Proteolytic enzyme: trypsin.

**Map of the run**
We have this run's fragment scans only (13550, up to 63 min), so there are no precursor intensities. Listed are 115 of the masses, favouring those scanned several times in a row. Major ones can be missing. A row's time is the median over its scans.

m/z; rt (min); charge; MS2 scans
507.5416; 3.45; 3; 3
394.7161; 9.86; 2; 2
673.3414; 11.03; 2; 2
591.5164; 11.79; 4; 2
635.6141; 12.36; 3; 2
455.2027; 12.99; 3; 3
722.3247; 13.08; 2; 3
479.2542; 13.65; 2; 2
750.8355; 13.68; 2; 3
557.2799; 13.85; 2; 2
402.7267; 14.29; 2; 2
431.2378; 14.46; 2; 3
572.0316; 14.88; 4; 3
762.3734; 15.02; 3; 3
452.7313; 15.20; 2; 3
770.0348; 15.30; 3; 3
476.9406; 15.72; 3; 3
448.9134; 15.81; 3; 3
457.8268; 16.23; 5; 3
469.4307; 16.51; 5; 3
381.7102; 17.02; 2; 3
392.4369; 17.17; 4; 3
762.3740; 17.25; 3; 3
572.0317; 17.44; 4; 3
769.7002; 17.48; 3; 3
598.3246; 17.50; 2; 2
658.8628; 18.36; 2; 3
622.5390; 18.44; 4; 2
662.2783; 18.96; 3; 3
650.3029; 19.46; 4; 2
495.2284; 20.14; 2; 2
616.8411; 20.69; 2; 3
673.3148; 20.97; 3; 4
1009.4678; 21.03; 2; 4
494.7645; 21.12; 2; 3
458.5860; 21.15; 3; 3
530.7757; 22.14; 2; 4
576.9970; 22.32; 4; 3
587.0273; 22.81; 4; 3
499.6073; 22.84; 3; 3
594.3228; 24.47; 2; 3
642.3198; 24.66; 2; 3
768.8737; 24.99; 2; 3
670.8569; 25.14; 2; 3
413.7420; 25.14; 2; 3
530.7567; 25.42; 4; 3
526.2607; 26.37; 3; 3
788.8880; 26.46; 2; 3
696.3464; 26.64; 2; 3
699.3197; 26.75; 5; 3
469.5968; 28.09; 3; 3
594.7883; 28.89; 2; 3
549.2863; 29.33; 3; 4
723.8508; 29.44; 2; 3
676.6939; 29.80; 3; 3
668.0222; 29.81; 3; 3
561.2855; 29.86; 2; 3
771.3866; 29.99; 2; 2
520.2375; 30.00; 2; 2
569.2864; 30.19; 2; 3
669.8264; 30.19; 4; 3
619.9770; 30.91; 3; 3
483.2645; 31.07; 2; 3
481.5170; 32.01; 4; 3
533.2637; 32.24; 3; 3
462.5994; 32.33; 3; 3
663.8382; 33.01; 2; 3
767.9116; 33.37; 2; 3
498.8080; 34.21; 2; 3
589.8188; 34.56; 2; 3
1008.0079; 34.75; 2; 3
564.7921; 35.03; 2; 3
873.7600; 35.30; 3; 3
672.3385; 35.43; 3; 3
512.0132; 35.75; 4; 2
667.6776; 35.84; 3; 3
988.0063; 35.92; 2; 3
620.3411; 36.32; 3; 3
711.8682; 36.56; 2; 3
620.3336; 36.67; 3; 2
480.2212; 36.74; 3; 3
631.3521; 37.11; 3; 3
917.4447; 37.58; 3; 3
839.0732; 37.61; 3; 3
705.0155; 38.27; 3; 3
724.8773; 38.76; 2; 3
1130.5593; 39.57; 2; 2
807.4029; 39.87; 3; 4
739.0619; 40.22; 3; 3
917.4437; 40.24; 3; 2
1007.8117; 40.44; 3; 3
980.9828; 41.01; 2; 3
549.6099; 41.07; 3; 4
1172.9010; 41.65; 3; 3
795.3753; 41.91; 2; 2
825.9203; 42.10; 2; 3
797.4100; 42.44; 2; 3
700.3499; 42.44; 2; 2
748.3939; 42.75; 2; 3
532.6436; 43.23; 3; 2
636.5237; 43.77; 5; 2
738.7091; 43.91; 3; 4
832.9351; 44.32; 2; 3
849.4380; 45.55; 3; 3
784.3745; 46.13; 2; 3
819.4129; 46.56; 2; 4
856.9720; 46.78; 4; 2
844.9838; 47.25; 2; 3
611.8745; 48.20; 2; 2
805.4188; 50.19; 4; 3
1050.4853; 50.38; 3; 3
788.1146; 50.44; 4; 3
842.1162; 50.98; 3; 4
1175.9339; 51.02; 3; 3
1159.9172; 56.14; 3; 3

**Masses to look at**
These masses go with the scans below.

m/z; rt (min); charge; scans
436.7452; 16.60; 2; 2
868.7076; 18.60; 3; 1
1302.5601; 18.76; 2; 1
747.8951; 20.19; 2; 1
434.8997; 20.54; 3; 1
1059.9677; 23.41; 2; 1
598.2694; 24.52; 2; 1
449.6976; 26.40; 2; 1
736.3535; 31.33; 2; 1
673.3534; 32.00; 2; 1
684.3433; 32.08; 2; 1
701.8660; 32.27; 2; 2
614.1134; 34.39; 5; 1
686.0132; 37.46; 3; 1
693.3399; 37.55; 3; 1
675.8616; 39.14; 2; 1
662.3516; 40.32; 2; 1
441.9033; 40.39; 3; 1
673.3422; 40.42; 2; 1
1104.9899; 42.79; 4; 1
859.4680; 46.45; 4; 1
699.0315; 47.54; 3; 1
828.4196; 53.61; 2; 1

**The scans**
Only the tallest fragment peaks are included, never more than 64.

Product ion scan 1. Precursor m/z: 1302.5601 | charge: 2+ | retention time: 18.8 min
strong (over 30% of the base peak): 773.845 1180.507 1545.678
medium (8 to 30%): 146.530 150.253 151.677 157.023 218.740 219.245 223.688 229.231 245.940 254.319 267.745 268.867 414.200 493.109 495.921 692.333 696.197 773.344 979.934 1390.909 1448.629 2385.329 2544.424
Peaks accounted for:
1545.678  y14
1180.507  y10
773.845  y14^2+i
773.344  y14^2
1448.629  y13
979.934  y18^2
692.333  y5
414.200  int PSTQ
Proposed peptides:
#1 TC(cam)SAPEPSTQPPGNPC(cam)SGSPYEQR (tentative)

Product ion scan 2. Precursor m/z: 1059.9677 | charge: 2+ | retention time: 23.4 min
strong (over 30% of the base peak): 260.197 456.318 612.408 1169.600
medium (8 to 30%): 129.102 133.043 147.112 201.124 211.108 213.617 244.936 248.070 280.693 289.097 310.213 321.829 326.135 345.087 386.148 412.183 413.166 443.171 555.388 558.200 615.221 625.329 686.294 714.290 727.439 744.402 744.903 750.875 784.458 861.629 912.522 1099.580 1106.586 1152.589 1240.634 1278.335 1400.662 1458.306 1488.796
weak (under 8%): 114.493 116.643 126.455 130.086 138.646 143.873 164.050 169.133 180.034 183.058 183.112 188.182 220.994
Peaks accounted for:
456.318  y4
1169.600  y11
612.408  y6
260.197  y2
1240.634  y12
310.213  int PVL
727.439  y7
784.458  y8
386.148  int PC(cam)Q
133.043  immonium C(cam)
289.097  int C(cam)Q
201.124  a2
248.070  int SC(cam)
615.221  int PC(cam)QGN(deam)G
912.522  y9
413.166  b4-H2O
443.171  int PC(cam)QG
129.102  y1-H2O
326.135  b3-H2O
1400.662  y13
555.388  y5
211.108  b2-H2O
147.112  y1
558.200  int PC(cam)QGN(deam)
130.086  y1-NH3
Proposed peptides:
#1 EVDSC(cam)QC(cam)APC(cam)QGN(deam)GVPVLK (firm)

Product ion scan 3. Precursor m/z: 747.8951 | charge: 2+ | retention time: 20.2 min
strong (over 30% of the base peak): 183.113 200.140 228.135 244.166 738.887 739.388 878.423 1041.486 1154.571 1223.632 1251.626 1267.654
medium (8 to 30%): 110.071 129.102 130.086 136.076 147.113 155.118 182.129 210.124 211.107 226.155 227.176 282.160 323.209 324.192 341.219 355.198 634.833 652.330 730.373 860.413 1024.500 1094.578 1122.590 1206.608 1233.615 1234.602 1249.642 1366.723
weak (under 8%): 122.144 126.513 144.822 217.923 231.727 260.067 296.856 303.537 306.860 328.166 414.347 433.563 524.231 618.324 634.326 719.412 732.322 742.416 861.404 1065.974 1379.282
Peaks accounted for:
200.140  a2
244.166  y2
878.423  y7
1267.654  y10
1041.486  y8
1154.571  y9
739.388  precursor-NH3^2
228.135  b2
1251.626  b10
1223.632  a10
738.887  precursor-H2O^2
210.124  b2-H2O
341.219  b3
129.102  y1-H2O
355.198  y3-H2O
147.113  y1
323.209  b3-H2O
324.192  b3-NH3
226.155  y2-H2O
1234.602  b10-NH3
1122.590  b9
652.330  y5
1233.615  b10-H2O
860.413  y7-H2O
1366.723  y11
130.086  y1-NH3
227.176  int LL
1249.642  y10-H2O
136.076  immonium Y
634.833  y10^2+i
211.107  b2-NH3
634.326  y10^2
524.231  y4
861.404  y7-NH3
732.322  int PEKE(na)EP
Proposed peptides:
#1 QVLLYPEKEEPK and a sodium ion in place of a proton (+21.982 Da), position not fixed by the fragments (good)

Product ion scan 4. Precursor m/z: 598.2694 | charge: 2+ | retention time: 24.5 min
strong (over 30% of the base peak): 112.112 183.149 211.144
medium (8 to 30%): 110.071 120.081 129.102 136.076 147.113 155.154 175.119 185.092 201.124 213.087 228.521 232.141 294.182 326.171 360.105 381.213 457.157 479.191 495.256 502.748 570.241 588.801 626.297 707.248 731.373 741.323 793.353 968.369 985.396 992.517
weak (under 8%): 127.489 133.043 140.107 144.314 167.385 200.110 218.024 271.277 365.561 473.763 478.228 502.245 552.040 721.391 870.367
Peaks accounted for:
183.149  a2
211.144  b2
112.112  a1
985.396  y8
129.102  y1-H2O
120.081  immonium F
147.113  y1
381.213  y3
326.171  b3
294.182  y2
360.105  int DED
570.241  b5
741.323  y6
626.297  y5
968.369  y8-NH3
495.256  y4
870.367  y7
478.228  y4-NH3
140.107  b1
Proposed peptides:
#1 (+26)-LADEDMNSFK (good)

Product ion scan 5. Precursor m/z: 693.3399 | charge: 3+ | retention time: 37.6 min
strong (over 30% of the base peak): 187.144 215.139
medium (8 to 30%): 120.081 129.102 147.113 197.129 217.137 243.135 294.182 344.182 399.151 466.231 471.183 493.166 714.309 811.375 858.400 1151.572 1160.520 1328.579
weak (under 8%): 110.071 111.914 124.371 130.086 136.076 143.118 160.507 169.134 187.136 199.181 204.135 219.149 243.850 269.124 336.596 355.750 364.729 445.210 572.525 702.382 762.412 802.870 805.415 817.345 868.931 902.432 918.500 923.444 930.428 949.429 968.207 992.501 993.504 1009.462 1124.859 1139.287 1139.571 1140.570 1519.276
Peaks accounted for:
187.144  a2
215.139  b2
344.182  b3
811.375  y15^2
120.081  immonium F
294.182  y2
466.231  y4
399.151  int PEGD
129.102  y1-H2O
243.135  int LE
493.166  int PGNSD(na)
147.113  y1
1160.520  b11
197.129  b2-H2O
949.429  b9
805.415  y7
130.086  y1-NH3
802.870  y15-NH3^2
269.124  int PGN
918.500  y8
923.444  y17-H2O^2
Proposed peptides:
#1 TLEIPGNSDPNIIPEGDFK with a sodium ion in place of a proton (+21.982 Da); the site is not settled (good)

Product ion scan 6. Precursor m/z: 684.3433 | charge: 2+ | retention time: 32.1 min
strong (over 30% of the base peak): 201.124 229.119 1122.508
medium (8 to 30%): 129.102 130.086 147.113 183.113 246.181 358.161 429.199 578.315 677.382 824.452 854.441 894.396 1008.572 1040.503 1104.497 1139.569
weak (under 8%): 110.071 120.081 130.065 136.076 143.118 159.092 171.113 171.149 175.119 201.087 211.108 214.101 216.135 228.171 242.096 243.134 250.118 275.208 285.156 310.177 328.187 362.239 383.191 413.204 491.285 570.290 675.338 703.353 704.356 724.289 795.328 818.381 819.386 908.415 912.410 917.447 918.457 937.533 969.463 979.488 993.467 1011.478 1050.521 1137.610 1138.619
Peaks accounted for:
201.124  a2
1122.508  b10
229.119  b2
246.181  y2
147.113  y1
129.102  y1-H2O
1040.503  y9
1139.569  y10
130.086  y1-NH3
1104.497  b10-H2O
854.441  y7
969.463  y8
211.108  b2-H2O
143.118  int VA-CO
171.113  int VA
383.191  y3
159.092  immonium W
310.177  b3-H2O
570.290  y10^2
328.187  b3
228.171  y2-H2O
675.338  precursor-H2O^2
Proposed peptides:
#1 EVVADSVWVDVK and a sodium ion in place of a proton (+21.982 Da), position not fixed by the fragments (good)

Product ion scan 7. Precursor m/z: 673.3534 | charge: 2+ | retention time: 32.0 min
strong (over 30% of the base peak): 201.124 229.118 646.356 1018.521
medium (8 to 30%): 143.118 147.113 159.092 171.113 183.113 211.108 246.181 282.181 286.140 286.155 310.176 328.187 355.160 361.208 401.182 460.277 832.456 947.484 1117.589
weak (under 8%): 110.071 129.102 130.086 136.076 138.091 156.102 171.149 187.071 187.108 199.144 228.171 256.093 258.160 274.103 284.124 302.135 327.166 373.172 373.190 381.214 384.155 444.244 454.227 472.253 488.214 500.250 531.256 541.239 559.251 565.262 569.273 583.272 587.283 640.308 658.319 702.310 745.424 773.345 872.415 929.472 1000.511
Relative to scan 6, the neutral mass is about 21.98 Da lighter. The peaks in common include scan 6's b2, b3, y1 and y2. Shifted by that mass: that scan's y3 to 361.208, y7 to 832.456, y8 to 947.484, y9 to 1018.521, y10 to 1117.589.
Peaks accounted for:
201.124  a2
229.118  b2
1018.521  y9
646.356  y5
947.484  y8
361.208  y3
246.181  y2
310.176  b3-H2O
460.277  y4
832.456  y7
401.182  int WVD
1117.589  y10
211.108  b2-H2O
147.113  y1
159.092  immonium W
286.140  int VAD
286.155  int VW
171.113  int VA
143.118  int VA-CO
328.187  b3
745.424  y6
373.172  int VADS
488.214  int DSVW
500.250  int VWVD
129.102  y1-H2O
274.103  int ADS
472.253  int SVWV
130.086  y1-NH3
284.124  int DSV-H2O
256.093  int ADS-H2O
302.135  int DSV
258.160  int VW-CO
381.214  b4-H2O
171.149  int VV-CO
373.190  int SVW
187.108  int SV
929.472  y8-H2O
583.272  b6-H2O
187.071  int AD
199.144  int VV
1000.511  y9-H2O
228.171  y2-H2O
Proposed peptides:
#1 EVVADSVWVDVK (firm)

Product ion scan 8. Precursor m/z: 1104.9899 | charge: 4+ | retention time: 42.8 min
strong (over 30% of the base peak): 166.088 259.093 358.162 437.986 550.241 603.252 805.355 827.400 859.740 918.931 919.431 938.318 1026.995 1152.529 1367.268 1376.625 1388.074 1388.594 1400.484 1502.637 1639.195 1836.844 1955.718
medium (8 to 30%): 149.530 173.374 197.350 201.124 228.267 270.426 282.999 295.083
Peaks accounted for:
1376.625  y11
919.431  y15^2+i
1836.844  y15
805.355  y6
1152.529  y9
918.931  y15^2
358.162  b3
259.093  b2
Proposed peptides:
#1 EEVVTVGN(deam)SVDQGLSQPTDDSC(cam)FDPYTVSHYAIGEEWER (speculative)
#2 EEVVTVGNSVDQ(deam)GLSQPTDDSC(cam)FDPYTVSHYAIGEEWER (speculative)
#3 EEVVTVGNSVDQGLSQ(deam)PTDDSC(cam)FDPYTVSHYAIGEEWER (speculative)
#4 EEVVTVGNSVDQGLSQPTDDSC(cam)FDPYTVSHYAIGEEWER picked at isotope +1 (speculative)
Either deamidation, or the instrument picked a heavier isotope.

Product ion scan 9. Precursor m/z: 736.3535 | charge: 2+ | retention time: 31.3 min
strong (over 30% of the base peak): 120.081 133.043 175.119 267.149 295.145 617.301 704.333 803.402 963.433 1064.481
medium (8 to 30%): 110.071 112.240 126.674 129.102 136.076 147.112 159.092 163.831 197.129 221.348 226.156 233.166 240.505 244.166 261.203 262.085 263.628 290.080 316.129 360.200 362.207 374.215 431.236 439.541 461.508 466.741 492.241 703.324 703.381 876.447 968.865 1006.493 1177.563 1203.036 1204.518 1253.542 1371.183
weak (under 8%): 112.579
Peaks accounted for:
267.149  a2
295.145  b2
704.333  y8
120.081  immonium F
1064.481  y11
963.433  y10
803.402  y9
175.119  y1
617.301  y7
133.043  immonium C(cam)
431.236  y5
1177.563  y12
262.085  int TC(cam)
360.200  y4
362.207  int FLT
Proposed peptides:
#1 FFLTC(cam)VSGEAGAGR (firm)

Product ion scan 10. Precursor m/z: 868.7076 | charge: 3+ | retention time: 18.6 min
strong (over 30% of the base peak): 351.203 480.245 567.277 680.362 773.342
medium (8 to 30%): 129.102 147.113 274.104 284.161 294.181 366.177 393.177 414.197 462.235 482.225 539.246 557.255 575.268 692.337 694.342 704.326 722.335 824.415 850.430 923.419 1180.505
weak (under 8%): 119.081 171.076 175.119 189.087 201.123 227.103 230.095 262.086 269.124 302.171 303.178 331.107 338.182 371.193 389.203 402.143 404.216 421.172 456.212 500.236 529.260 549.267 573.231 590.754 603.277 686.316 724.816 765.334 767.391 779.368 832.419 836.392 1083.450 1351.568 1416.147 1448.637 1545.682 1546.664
Peaks accounted for:
773.342  y14^2
1180.505  y10
923.419  y8
366.177  int PPGN
692.337  y5
414.197  int PSTQ
262.086  b2
724.816  y13^2
1545.682  y14
331.107  b3-H2O
836.392  y7
590.754  y10^2
269.124  int PGN
1083.450  y9
402.143  b4-H2O
1351.568  y12
779.368  y6
1448.637  y13
175.119  y1
303.178  y2
421.172  int YEQ
Proposed peptides:
#1 TC(cam)SAPEPSTQPPGNPC(cam)SGSPYEQR (firm)

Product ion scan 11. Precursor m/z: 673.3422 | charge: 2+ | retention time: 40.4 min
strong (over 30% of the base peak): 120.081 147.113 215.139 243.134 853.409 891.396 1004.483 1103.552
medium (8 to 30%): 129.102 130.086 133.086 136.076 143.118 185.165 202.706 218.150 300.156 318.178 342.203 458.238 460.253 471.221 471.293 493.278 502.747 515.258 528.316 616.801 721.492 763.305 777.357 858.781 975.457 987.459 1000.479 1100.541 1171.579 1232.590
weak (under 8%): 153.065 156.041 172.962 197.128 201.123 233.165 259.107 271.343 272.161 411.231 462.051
Peaks accounted for:
243.134  b2
215.139  a2
120.081  immonium F
1004.483  y8
891.396  y7
1103.552  y9
853.409  b7
147.113  y1
342.203  b3
1232.590  y10
129.102  y1-H2O
218.150  y2
130.086  y1-NH3
616.801  y10^2
987.459  y8-NH3
502.747  y8^2
1000.479  b8
777.357  y6
493.278  y4
201.123  y2-NH3
Proposed peptides:
#1 LEVLNFDFQAK plus a sodium ion in place of a proton (+21.982 Da), site not determined (good)

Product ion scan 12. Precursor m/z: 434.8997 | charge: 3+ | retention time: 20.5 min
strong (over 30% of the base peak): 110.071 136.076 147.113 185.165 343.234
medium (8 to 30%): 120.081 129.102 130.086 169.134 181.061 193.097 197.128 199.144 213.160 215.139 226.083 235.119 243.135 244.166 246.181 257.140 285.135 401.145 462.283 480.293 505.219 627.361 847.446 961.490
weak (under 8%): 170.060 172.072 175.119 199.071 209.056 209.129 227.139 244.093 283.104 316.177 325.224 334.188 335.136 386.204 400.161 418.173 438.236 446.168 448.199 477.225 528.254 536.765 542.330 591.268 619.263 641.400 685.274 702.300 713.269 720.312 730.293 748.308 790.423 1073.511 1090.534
Peaks accounted for:
185.165  a2
343.234  y3
136.076  immonium Y
147.113  y1
110.071  immonium H
627.361  y5
130.086  y1-NH3
226.083  int EN-H2O
215.139  int IE-CO
847.446  y7
213.160  b2
129.102  y1-H2O
480.293  y4
961.490  y8
169.134  int PV-CO
462.283  y4-H2O
120.081  immonium F
197.128  int PV
243.135  int IE
246.181  y2
235.119  int HP
505.219  int GYFH
285.135  int FH
257.140  int FH-CO
536.765  y9-H2O^2
438.236  b4-H2O
790.423  y6
325.224  y3-H2O
1090.534  y9
335.136  int NGY
1073.511  y9-NH3
448.199  int YFH
334.188  int HPV
244.093  int EN
172.072  int NG
Proposed peptides:
#1 VIENGYFHPVK (firm)

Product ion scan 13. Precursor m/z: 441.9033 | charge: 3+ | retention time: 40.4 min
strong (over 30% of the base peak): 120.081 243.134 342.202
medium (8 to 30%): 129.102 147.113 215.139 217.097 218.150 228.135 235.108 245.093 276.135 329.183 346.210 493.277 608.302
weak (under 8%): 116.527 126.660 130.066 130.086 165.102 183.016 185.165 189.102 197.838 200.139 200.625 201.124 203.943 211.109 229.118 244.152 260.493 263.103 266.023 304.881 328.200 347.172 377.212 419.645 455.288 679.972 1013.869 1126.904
Compared with scan 11, the neutral mass is about 21.98 Da lighter. Shared peaks include that scan's b2, b3, y1, y2 and y4.
Peaks accounted for:
120.081  immonium F
243.134  b2
342.202  b3
493.277  y4
215.139  a2
218.150  y2
608.302  y5
147.113  y1
228.135  int LN
129.102  y1-H2O
276.135  int FQ
329.183  y3-NH3
235.108  int FD-CO
346.210  y3
201.124  y2-NH3
347.172  int FQA
130.086  y1-NH3
229.118  int EV
455.288  b4
263.103  int FD
200.139  y2-H2O
328.200  y3-H2O
211.109  int EV-H2O
Proposed peptides:
#1 LEVLNFDFQAK (firm)

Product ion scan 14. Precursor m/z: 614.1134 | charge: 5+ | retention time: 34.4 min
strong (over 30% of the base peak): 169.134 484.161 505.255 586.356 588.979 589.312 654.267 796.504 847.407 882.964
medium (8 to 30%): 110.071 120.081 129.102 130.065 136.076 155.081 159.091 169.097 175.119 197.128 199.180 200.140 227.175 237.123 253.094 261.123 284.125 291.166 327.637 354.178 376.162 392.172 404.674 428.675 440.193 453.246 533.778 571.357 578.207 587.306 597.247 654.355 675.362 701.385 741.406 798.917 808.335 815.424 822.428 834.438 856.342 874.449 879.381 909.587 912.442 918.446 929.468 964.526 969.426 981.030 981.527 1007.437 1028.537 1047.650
Peaks accounted for:
882.964  y15^2
796.504  y7
169.134  int VP-CO
654.267  b6
589.312  y15^3+i
588.979  y15^3
484.161  b4
197.128  int VP
808.335  b8
798.917  y13^2
1007.437  b10
571.357  y5
175.119  y1
404.674  b8^2
354.178  int PGAQ
834.438  y14^2
110.071  immonium H
741.406  y12^2
597.247  b5
909.587  y8
120.081  immonium F
440.193  b9^2
981.527  y17^2+i
253.094  b2
155.081  int GP
453.246  int PGAQV
879.381  b9
654.355  y17^3
327.637  b6^2
284.125  int PAD
874.449  y15-NH3^2
981.030  y17^2
169.097  int PA
376.162  b7^2
Proposed peptides:
#1 HDAC(cam)LGPGAQVPVPADFC(cam)QHLPKPVTVR (firm)

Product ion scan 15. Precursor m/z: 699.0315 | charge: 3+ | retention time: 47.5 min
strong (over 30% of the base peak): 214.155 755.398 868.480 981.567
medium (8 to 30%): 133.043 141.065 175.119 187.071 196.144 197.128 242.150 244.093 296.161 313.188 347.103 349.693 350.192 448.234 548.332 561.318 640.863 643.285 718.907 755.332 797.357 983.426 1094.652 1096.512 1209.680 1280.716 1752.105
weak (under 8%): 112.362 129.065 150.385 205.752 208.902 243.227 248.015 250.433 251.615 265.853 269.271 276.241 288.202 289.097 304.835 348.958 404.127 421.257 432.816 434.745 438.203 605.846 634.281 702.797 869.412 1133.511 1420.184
Peaks accounted for:
755.398  y6
868.480  y7
214.155  a2
981.567  y8
1280.716  y11
133.043  immonium C(cam)
983.426  b10-H2O
1209.680  y10
242.150  b2
313.188  b3
561.318  y4
1094.652  y9
296.161  b3-NH3
1096.512  b11-H2O
448.234  y3
797.357  b8-H2O
175.119  y1
640.863  y11^2
347.103  int C(cam)GE
718.907  y13^2
244.093  int GEG
187.071  int GE
349.693  y5^2
434.745  y7^2
404.127  int C(cam)GEG
289.097  int AC(cam)G
288.202  y2
421.257  int IIGH
Proposed peptides:
#1 QLAC(cam)GEGVADLIIGHLC(cam)IR (firm)

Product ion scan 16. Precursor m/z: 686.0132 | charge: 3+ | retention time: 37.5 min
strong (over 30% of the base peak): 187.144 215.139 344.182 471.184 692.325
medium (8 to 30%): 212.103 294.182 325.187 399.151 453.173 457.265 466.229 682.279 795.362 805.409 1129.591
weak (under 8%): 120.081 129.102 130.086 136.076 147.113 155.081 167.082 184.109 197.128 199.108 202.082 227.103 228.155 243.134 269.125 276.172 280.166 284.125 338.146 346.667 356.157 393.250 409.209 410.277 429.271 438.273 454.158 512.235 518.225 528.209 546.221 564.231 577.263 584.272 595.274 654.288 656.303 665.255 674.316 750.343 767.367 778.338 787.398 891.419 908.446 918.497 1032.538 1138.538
Against scan 5, the neutral mass is about 21.98 Da lighter. Recurring here: scan 5's b2, b3, y1, y2, y4, y7 and y8. Moved by the same mass: scan 5's b11 to 1138.538.
Peaks accounted for:
692.325  y6
215.139  b2
471.184  int PGNSD
344.182  b3
187.144  a2
399.151  int PEGD
805.409  y7
294.182  y2
212.103  int PN
325.187  int PNI
466.229  y4
1129.591  y10
457.265  b4
269.125  int PGN
147.113  y1
129.102  y1-H2O
227.103  int PE
120.081  immonium F
674.316  y6-H2O
199.108  int PE-CO
595.274  y5
546.221  int PEGDF
356.157  int PGNS
197.128  b2-H2O
346.667  y6^2
1138.538  b11
130.086  y1-NH3
243.134  int LE
918.497  y8
577.263  y5-H2O
155.081  int PG
787.398  y7-H2O
276.172  y2-H2O
409.209  y3
429.271  a4
184.109  int PN-CO
1032.538  y9
438.273  int PNII
202.082  int NS
284.125  int PEG
Proposed peptides:
#1 TLEIPGNSDPNIIPEGDFK (firm)

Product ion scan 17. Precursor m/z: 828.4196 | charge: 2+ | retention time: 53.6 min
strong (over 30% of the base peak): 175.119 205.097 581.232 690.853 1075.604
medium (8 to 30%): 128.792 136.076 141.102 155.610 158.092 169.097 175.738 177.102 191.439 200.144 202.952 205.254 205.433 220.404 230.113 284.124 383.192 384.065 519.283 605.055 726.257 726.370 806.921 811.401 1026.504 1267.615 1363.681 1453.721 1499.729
Peaks accounted for:
581.232  b6
175.119  y1
205.097  b2
1075.604  y8
690.853  y11^2
177.102  a2
158.092  y1-NH3
1363.681  y11-NH3
141.102  int AP-CO
726.370  y12^2
169.097  int AP
Proposed peptides:
#1 GFAPADVFVQWLQR with a sodium ion in place of a proton (+21.982 Da); the site is not settled (tentative)

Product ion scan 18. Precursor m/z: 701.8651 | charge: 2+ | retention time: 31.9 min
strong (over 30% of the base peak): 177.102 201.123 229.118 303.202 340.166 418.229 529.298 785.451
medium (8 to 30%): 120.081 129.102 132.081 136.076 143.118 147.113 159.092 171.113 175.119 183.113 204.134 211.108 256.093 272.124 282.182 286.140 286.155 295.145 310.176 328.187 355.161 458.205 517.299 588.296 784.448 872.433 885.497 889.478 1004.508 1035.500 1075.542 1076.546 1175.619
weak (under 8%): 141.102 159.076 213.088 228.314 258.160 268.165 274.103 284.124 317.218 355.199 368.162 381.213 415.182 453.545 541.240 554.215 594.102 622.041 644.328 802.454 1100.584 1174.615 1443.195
Peaks accounted for:
201.123  a2
229.118  b2
418.229  y3
303.202  y2
310.176  b3-H2O
517.299  y4
171.113  int VA
211.108  b2-H2O
159.092  immonium W
286.140  int VAD
204.134  y1
143.118  int VA-CO
1004.508  y8
328.187  b3
286.155  int VW
1075.542  y9
1175.619  y10+i
256.093  int ADS-H2O
889.478  y7
802.454  y6
1174.615  y10
381.213  b4-H2O
274.103  int ADS
258.160  int VW-CO
Proposed peptides:
#1 EVVADSVWVDVK(cam) (speculative)
#2 EVVADSVWVD(cam)VK (speculative)
The fragments leave the site open.

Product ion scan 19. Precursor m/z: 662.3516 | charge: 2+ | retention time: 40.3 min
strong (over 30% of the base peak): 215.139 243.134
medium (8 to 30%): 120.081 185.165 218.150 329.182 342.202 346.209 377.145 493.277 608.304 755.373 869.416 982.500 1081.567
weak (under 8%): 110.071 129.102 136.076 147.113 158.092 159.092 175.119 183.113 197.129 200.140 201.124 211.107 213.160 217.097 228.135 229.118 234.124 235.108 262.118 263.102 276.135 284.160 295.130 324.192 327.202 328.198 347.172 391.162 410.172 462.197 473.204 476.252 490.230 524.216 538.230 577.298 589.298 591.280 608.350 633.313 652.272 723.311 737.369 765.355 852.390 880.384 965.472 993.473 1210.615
Same neutral mass as scan 13, in a different charge state and at about the same time. Recurring here: scan 13's b2, b3, y1, y2, y3, y4 and y5.
Peaks accounted for:
243.134  b2
215.139  a2
869.416  y7
982.500  y8
755.373  y6
493.277  y4
608.304  y5
342.202  b3
1081.567  y9
120.081  immonium F
185.165  int VL-CO
346.209  y3
329.182  y3-NH3
218.150  y2
377.145  int NFD
228.135  int LN
262.118  int NF
147.113  y1
328.198  y3-H2O
201.124  y2-NH3
276.135  int FQ
213.160  int VL
852.390  y7-NH3
263.102  int FD
391.162  int DFQ
327.202  int VLN
490.230  int LNFD
129.102  y1-H2O
229.118  int EV
234.124  int NF-CO
524.216  int NFDF
1210.615  y10
410.172  int FDF
347.172  int FQA
965.472  y8-NH3
211.107  int EV-H2O
462.197  int DFQA
235.108  int FD-CO
538.230  int FDFQ
200.140  y2-H2O
591.280  y5-NH3
476.252  y4-NH3
324.192  b3-H2O
737.369  y6-H2O
Proposed peptides:
#1 LEVLNFDFQAK (firm)

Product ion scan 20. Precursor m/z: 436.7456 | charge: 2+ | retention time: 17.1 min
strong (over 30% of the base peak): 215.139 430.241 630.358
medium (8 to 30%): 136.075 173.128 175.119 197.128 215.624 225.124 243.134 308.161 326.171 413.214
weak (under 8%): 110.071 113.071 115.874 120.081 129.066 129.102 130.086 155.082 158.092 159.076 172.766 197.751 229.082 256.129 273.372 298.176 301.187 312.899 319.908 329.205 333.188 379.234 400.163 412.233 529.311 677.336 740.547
Peaks accounted for:
430.241  y4
630.358  y6
215.139  a2
413.214  y4-NH3
326.171  b3-H2O
175.119  y1
225.124  b2-H2O
243.134  b2
197.128  int VP
215.624  y4^2
529.311  y5
159.076  int GT
412.233  y4-H2O
333.188  y3
256.129  int PGT
155.082  int PG
298.176  int TVP
158.092  y1-NH3
Proposed peptides:
#1 ELTVPGTR (firm)

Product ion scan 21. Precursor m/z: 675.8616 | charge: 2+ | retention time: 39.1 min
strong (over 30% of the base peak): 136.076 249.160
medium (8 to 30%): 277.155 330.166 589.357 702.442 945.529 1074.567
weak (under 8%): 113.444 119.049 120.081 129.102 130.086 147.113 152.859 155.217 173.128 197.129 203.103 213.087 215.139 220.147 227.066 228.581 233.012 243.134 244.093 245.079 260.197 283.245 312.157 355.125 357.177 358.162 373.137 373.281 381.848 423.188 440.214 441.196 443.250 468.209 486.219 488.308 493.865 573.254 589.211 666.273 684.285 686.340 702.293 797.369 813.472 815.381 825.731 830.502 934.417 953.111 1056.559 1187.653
Peaks accounted for:
136.076  immonium Y
249.160  a2
1074.567  y9
277.155  b2
589.357  y5
945.529  y8
330.166  int LTD
702.442  y6
147.113  y1
1056.559  y9-H2O
488.308  y4
355.125  int EDQ-H2O
244.093  int DQ
373.281  y3
373.137  int EDQ
443.250  int LTDL
129.102  y1-H2O
260.197  y2
243.134  int LE
130.086  y1-NH3
1187.653  y10
486.219  int LEDQ
813.472  y7-NH3
215.139  int LT
227.066  int ED-H2O
358.162  int LED
357.177  int DQL
830.502  y7
312.157  int LTD-H2O
245.079  int ED
197.129  int LT-H2O
Proposed peptides:
#1 YLEDQLTDLIK (firm)

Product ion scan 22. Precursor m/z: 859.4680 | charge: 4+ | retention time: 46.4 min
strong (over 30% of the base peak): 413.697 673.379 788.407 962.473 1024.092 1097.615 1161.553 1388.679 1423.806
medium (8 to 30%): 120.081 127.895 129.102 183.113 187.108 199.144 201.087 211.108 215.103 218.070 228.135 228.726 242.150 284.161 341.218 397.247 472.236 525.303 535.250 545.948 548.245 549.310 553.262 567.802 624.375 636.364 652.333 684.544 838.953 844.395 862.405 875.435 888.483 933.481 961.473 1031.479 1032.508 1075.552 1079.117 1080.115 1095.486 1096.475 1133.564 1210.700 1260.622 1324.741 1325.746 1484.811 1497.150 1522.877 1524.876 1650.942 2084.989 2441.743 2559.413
Peaks accounted for:
1097.615  y9
1161.553  b10
1024.092  y18^2
1388.679  b12
1423.806  y12
788.407  y6
1325.746  y11+i
1032.508  b9
1324.741  y11
961.473  b8
549.310  y9^2
201.087  int AE
844.395  b7-H2O
525.303  int PSVLQ
1650.942  y14
1079.117  y19-H2O^2
1133.564  a10
472.236  b8-H2O^2
1522.877  y13
284.161  int PSV
1210.700  y10
228.135  int VQ
933.481  a8
862.405  b7
199.144  int VV
129.102  y1-H2O
341.218  int VLQ
1260.622  b11
242.150  int LQ
624.375  int PSVLQV
397.247  int PSVL
187.108  int SV
Proposed peptides:
#1 RETWTTSVAEVQPSVLQVVNLPLVERPVC(cam)K (good)

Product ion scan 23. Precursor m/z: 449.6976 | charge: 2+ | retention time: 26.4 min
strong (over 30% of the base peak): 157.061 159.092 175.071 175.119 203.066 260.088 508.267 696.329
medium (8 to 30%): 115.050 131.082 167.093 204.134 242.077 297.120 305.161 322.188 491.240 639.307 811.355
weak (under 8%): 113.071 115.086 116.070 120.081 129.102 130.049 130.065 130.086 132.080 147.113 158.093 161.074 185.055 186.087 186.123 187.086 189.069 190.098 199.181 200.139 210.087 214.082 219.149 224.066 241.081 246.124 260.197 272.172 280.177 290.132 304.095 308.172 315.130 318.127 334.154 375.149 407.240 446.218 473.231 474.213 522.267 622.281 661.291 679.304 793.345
Peaks accounted for:
696.329  y5
508.267  y3
203.066  b2
175.071  a2
175.119  y1
260.088  b3
159.092  immonium W
322.188  y2
811.355  y6
639.307  y4
305.161  y2-NH3
491.240  y3-NH3
242.077  b3-H2O
375.149  int GMW
158.093  y1-NH3
120.081  immonium F
793.345  y6-H2O
161.074  int GM-CO
290.132  int MW-CO
679.304  y5-NH3
334.154  int WF
189.069  int GM
185.055  b2-H2O
318.127  int MW
304.095  int DGM
622.281  y4-NH3
Proposed peptides:
#1 SDGMWFR (firm)

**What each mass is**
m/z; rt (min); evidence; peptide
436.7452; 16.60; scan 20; ELTVPGTR
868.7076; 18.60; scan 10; TC(cam)SAPEPSTQPPGNPC(cam)SGSPYEQR
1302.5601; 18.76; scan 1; TC(cam)SAPEPSTQPPGNPC(cam)SGSPYEQR (uncertain)
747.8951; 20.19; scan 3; QVLLYPEKEEPK with a sodium ion in place of a proton (+21.982 Da) (unlocalised)
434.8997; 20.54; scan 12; VIENGYFHPVK
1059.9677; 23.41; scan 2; EVDSC(cam)QC(cam)APC(cam)QGN(deam)GVPVLK
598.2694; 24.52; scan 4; (+26)-LADEDMNSFK
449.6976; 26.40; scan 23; SDGMWFR
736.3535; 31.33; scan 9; FFLTC(cam)VSGEAGAGR
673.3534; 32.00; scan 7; EVVADSVWVDVK
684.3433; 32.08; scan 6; EVVADSVWVDVK with a sodium ion in place of a proton (+21.982 Da); the site is not settled
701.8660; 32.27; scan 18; EVVADSVWVDVK(cam) (only a guess)
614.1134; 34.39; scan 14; HDAC(cam)LGPGAQVPVPADFC(cam)QHLPKPVTVR
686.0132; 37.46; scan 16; TLEIPGNSDPNIIPEGDFK
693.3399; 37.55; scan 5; TLEIPGNSDPNIIPEGDFK with a sodium ion in place of a proton (+21.982 Da) (unlocalised)
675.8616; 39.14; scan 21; YLEDQLTDLIK
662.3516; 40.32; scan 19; LEVLNFDFQAK
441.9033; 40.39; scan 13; LEVLNFDFQAK
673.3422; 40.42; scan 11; LEVLNFDFQAK and a sodium ion in place of a proton (+21.982 Da), position not fixed by the fragments
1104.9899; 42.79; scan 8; EEVVTVGN(deam)SVDQGLSQPTDDSC(cam)FDPYTVSHYAIGEEWER (only a guess)
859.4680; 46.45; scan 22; RETWTTSVAEVQPSVLQVVNLPLVERPVC(cam)K
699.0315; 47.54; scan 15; QLAC(cam)GEGVADLIIGHLC(cam)IR
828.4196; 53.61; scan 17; GFAPADVFVQWLQR + a sodium ion in place of a proton (+21.982 Da) (site open) (only a guess)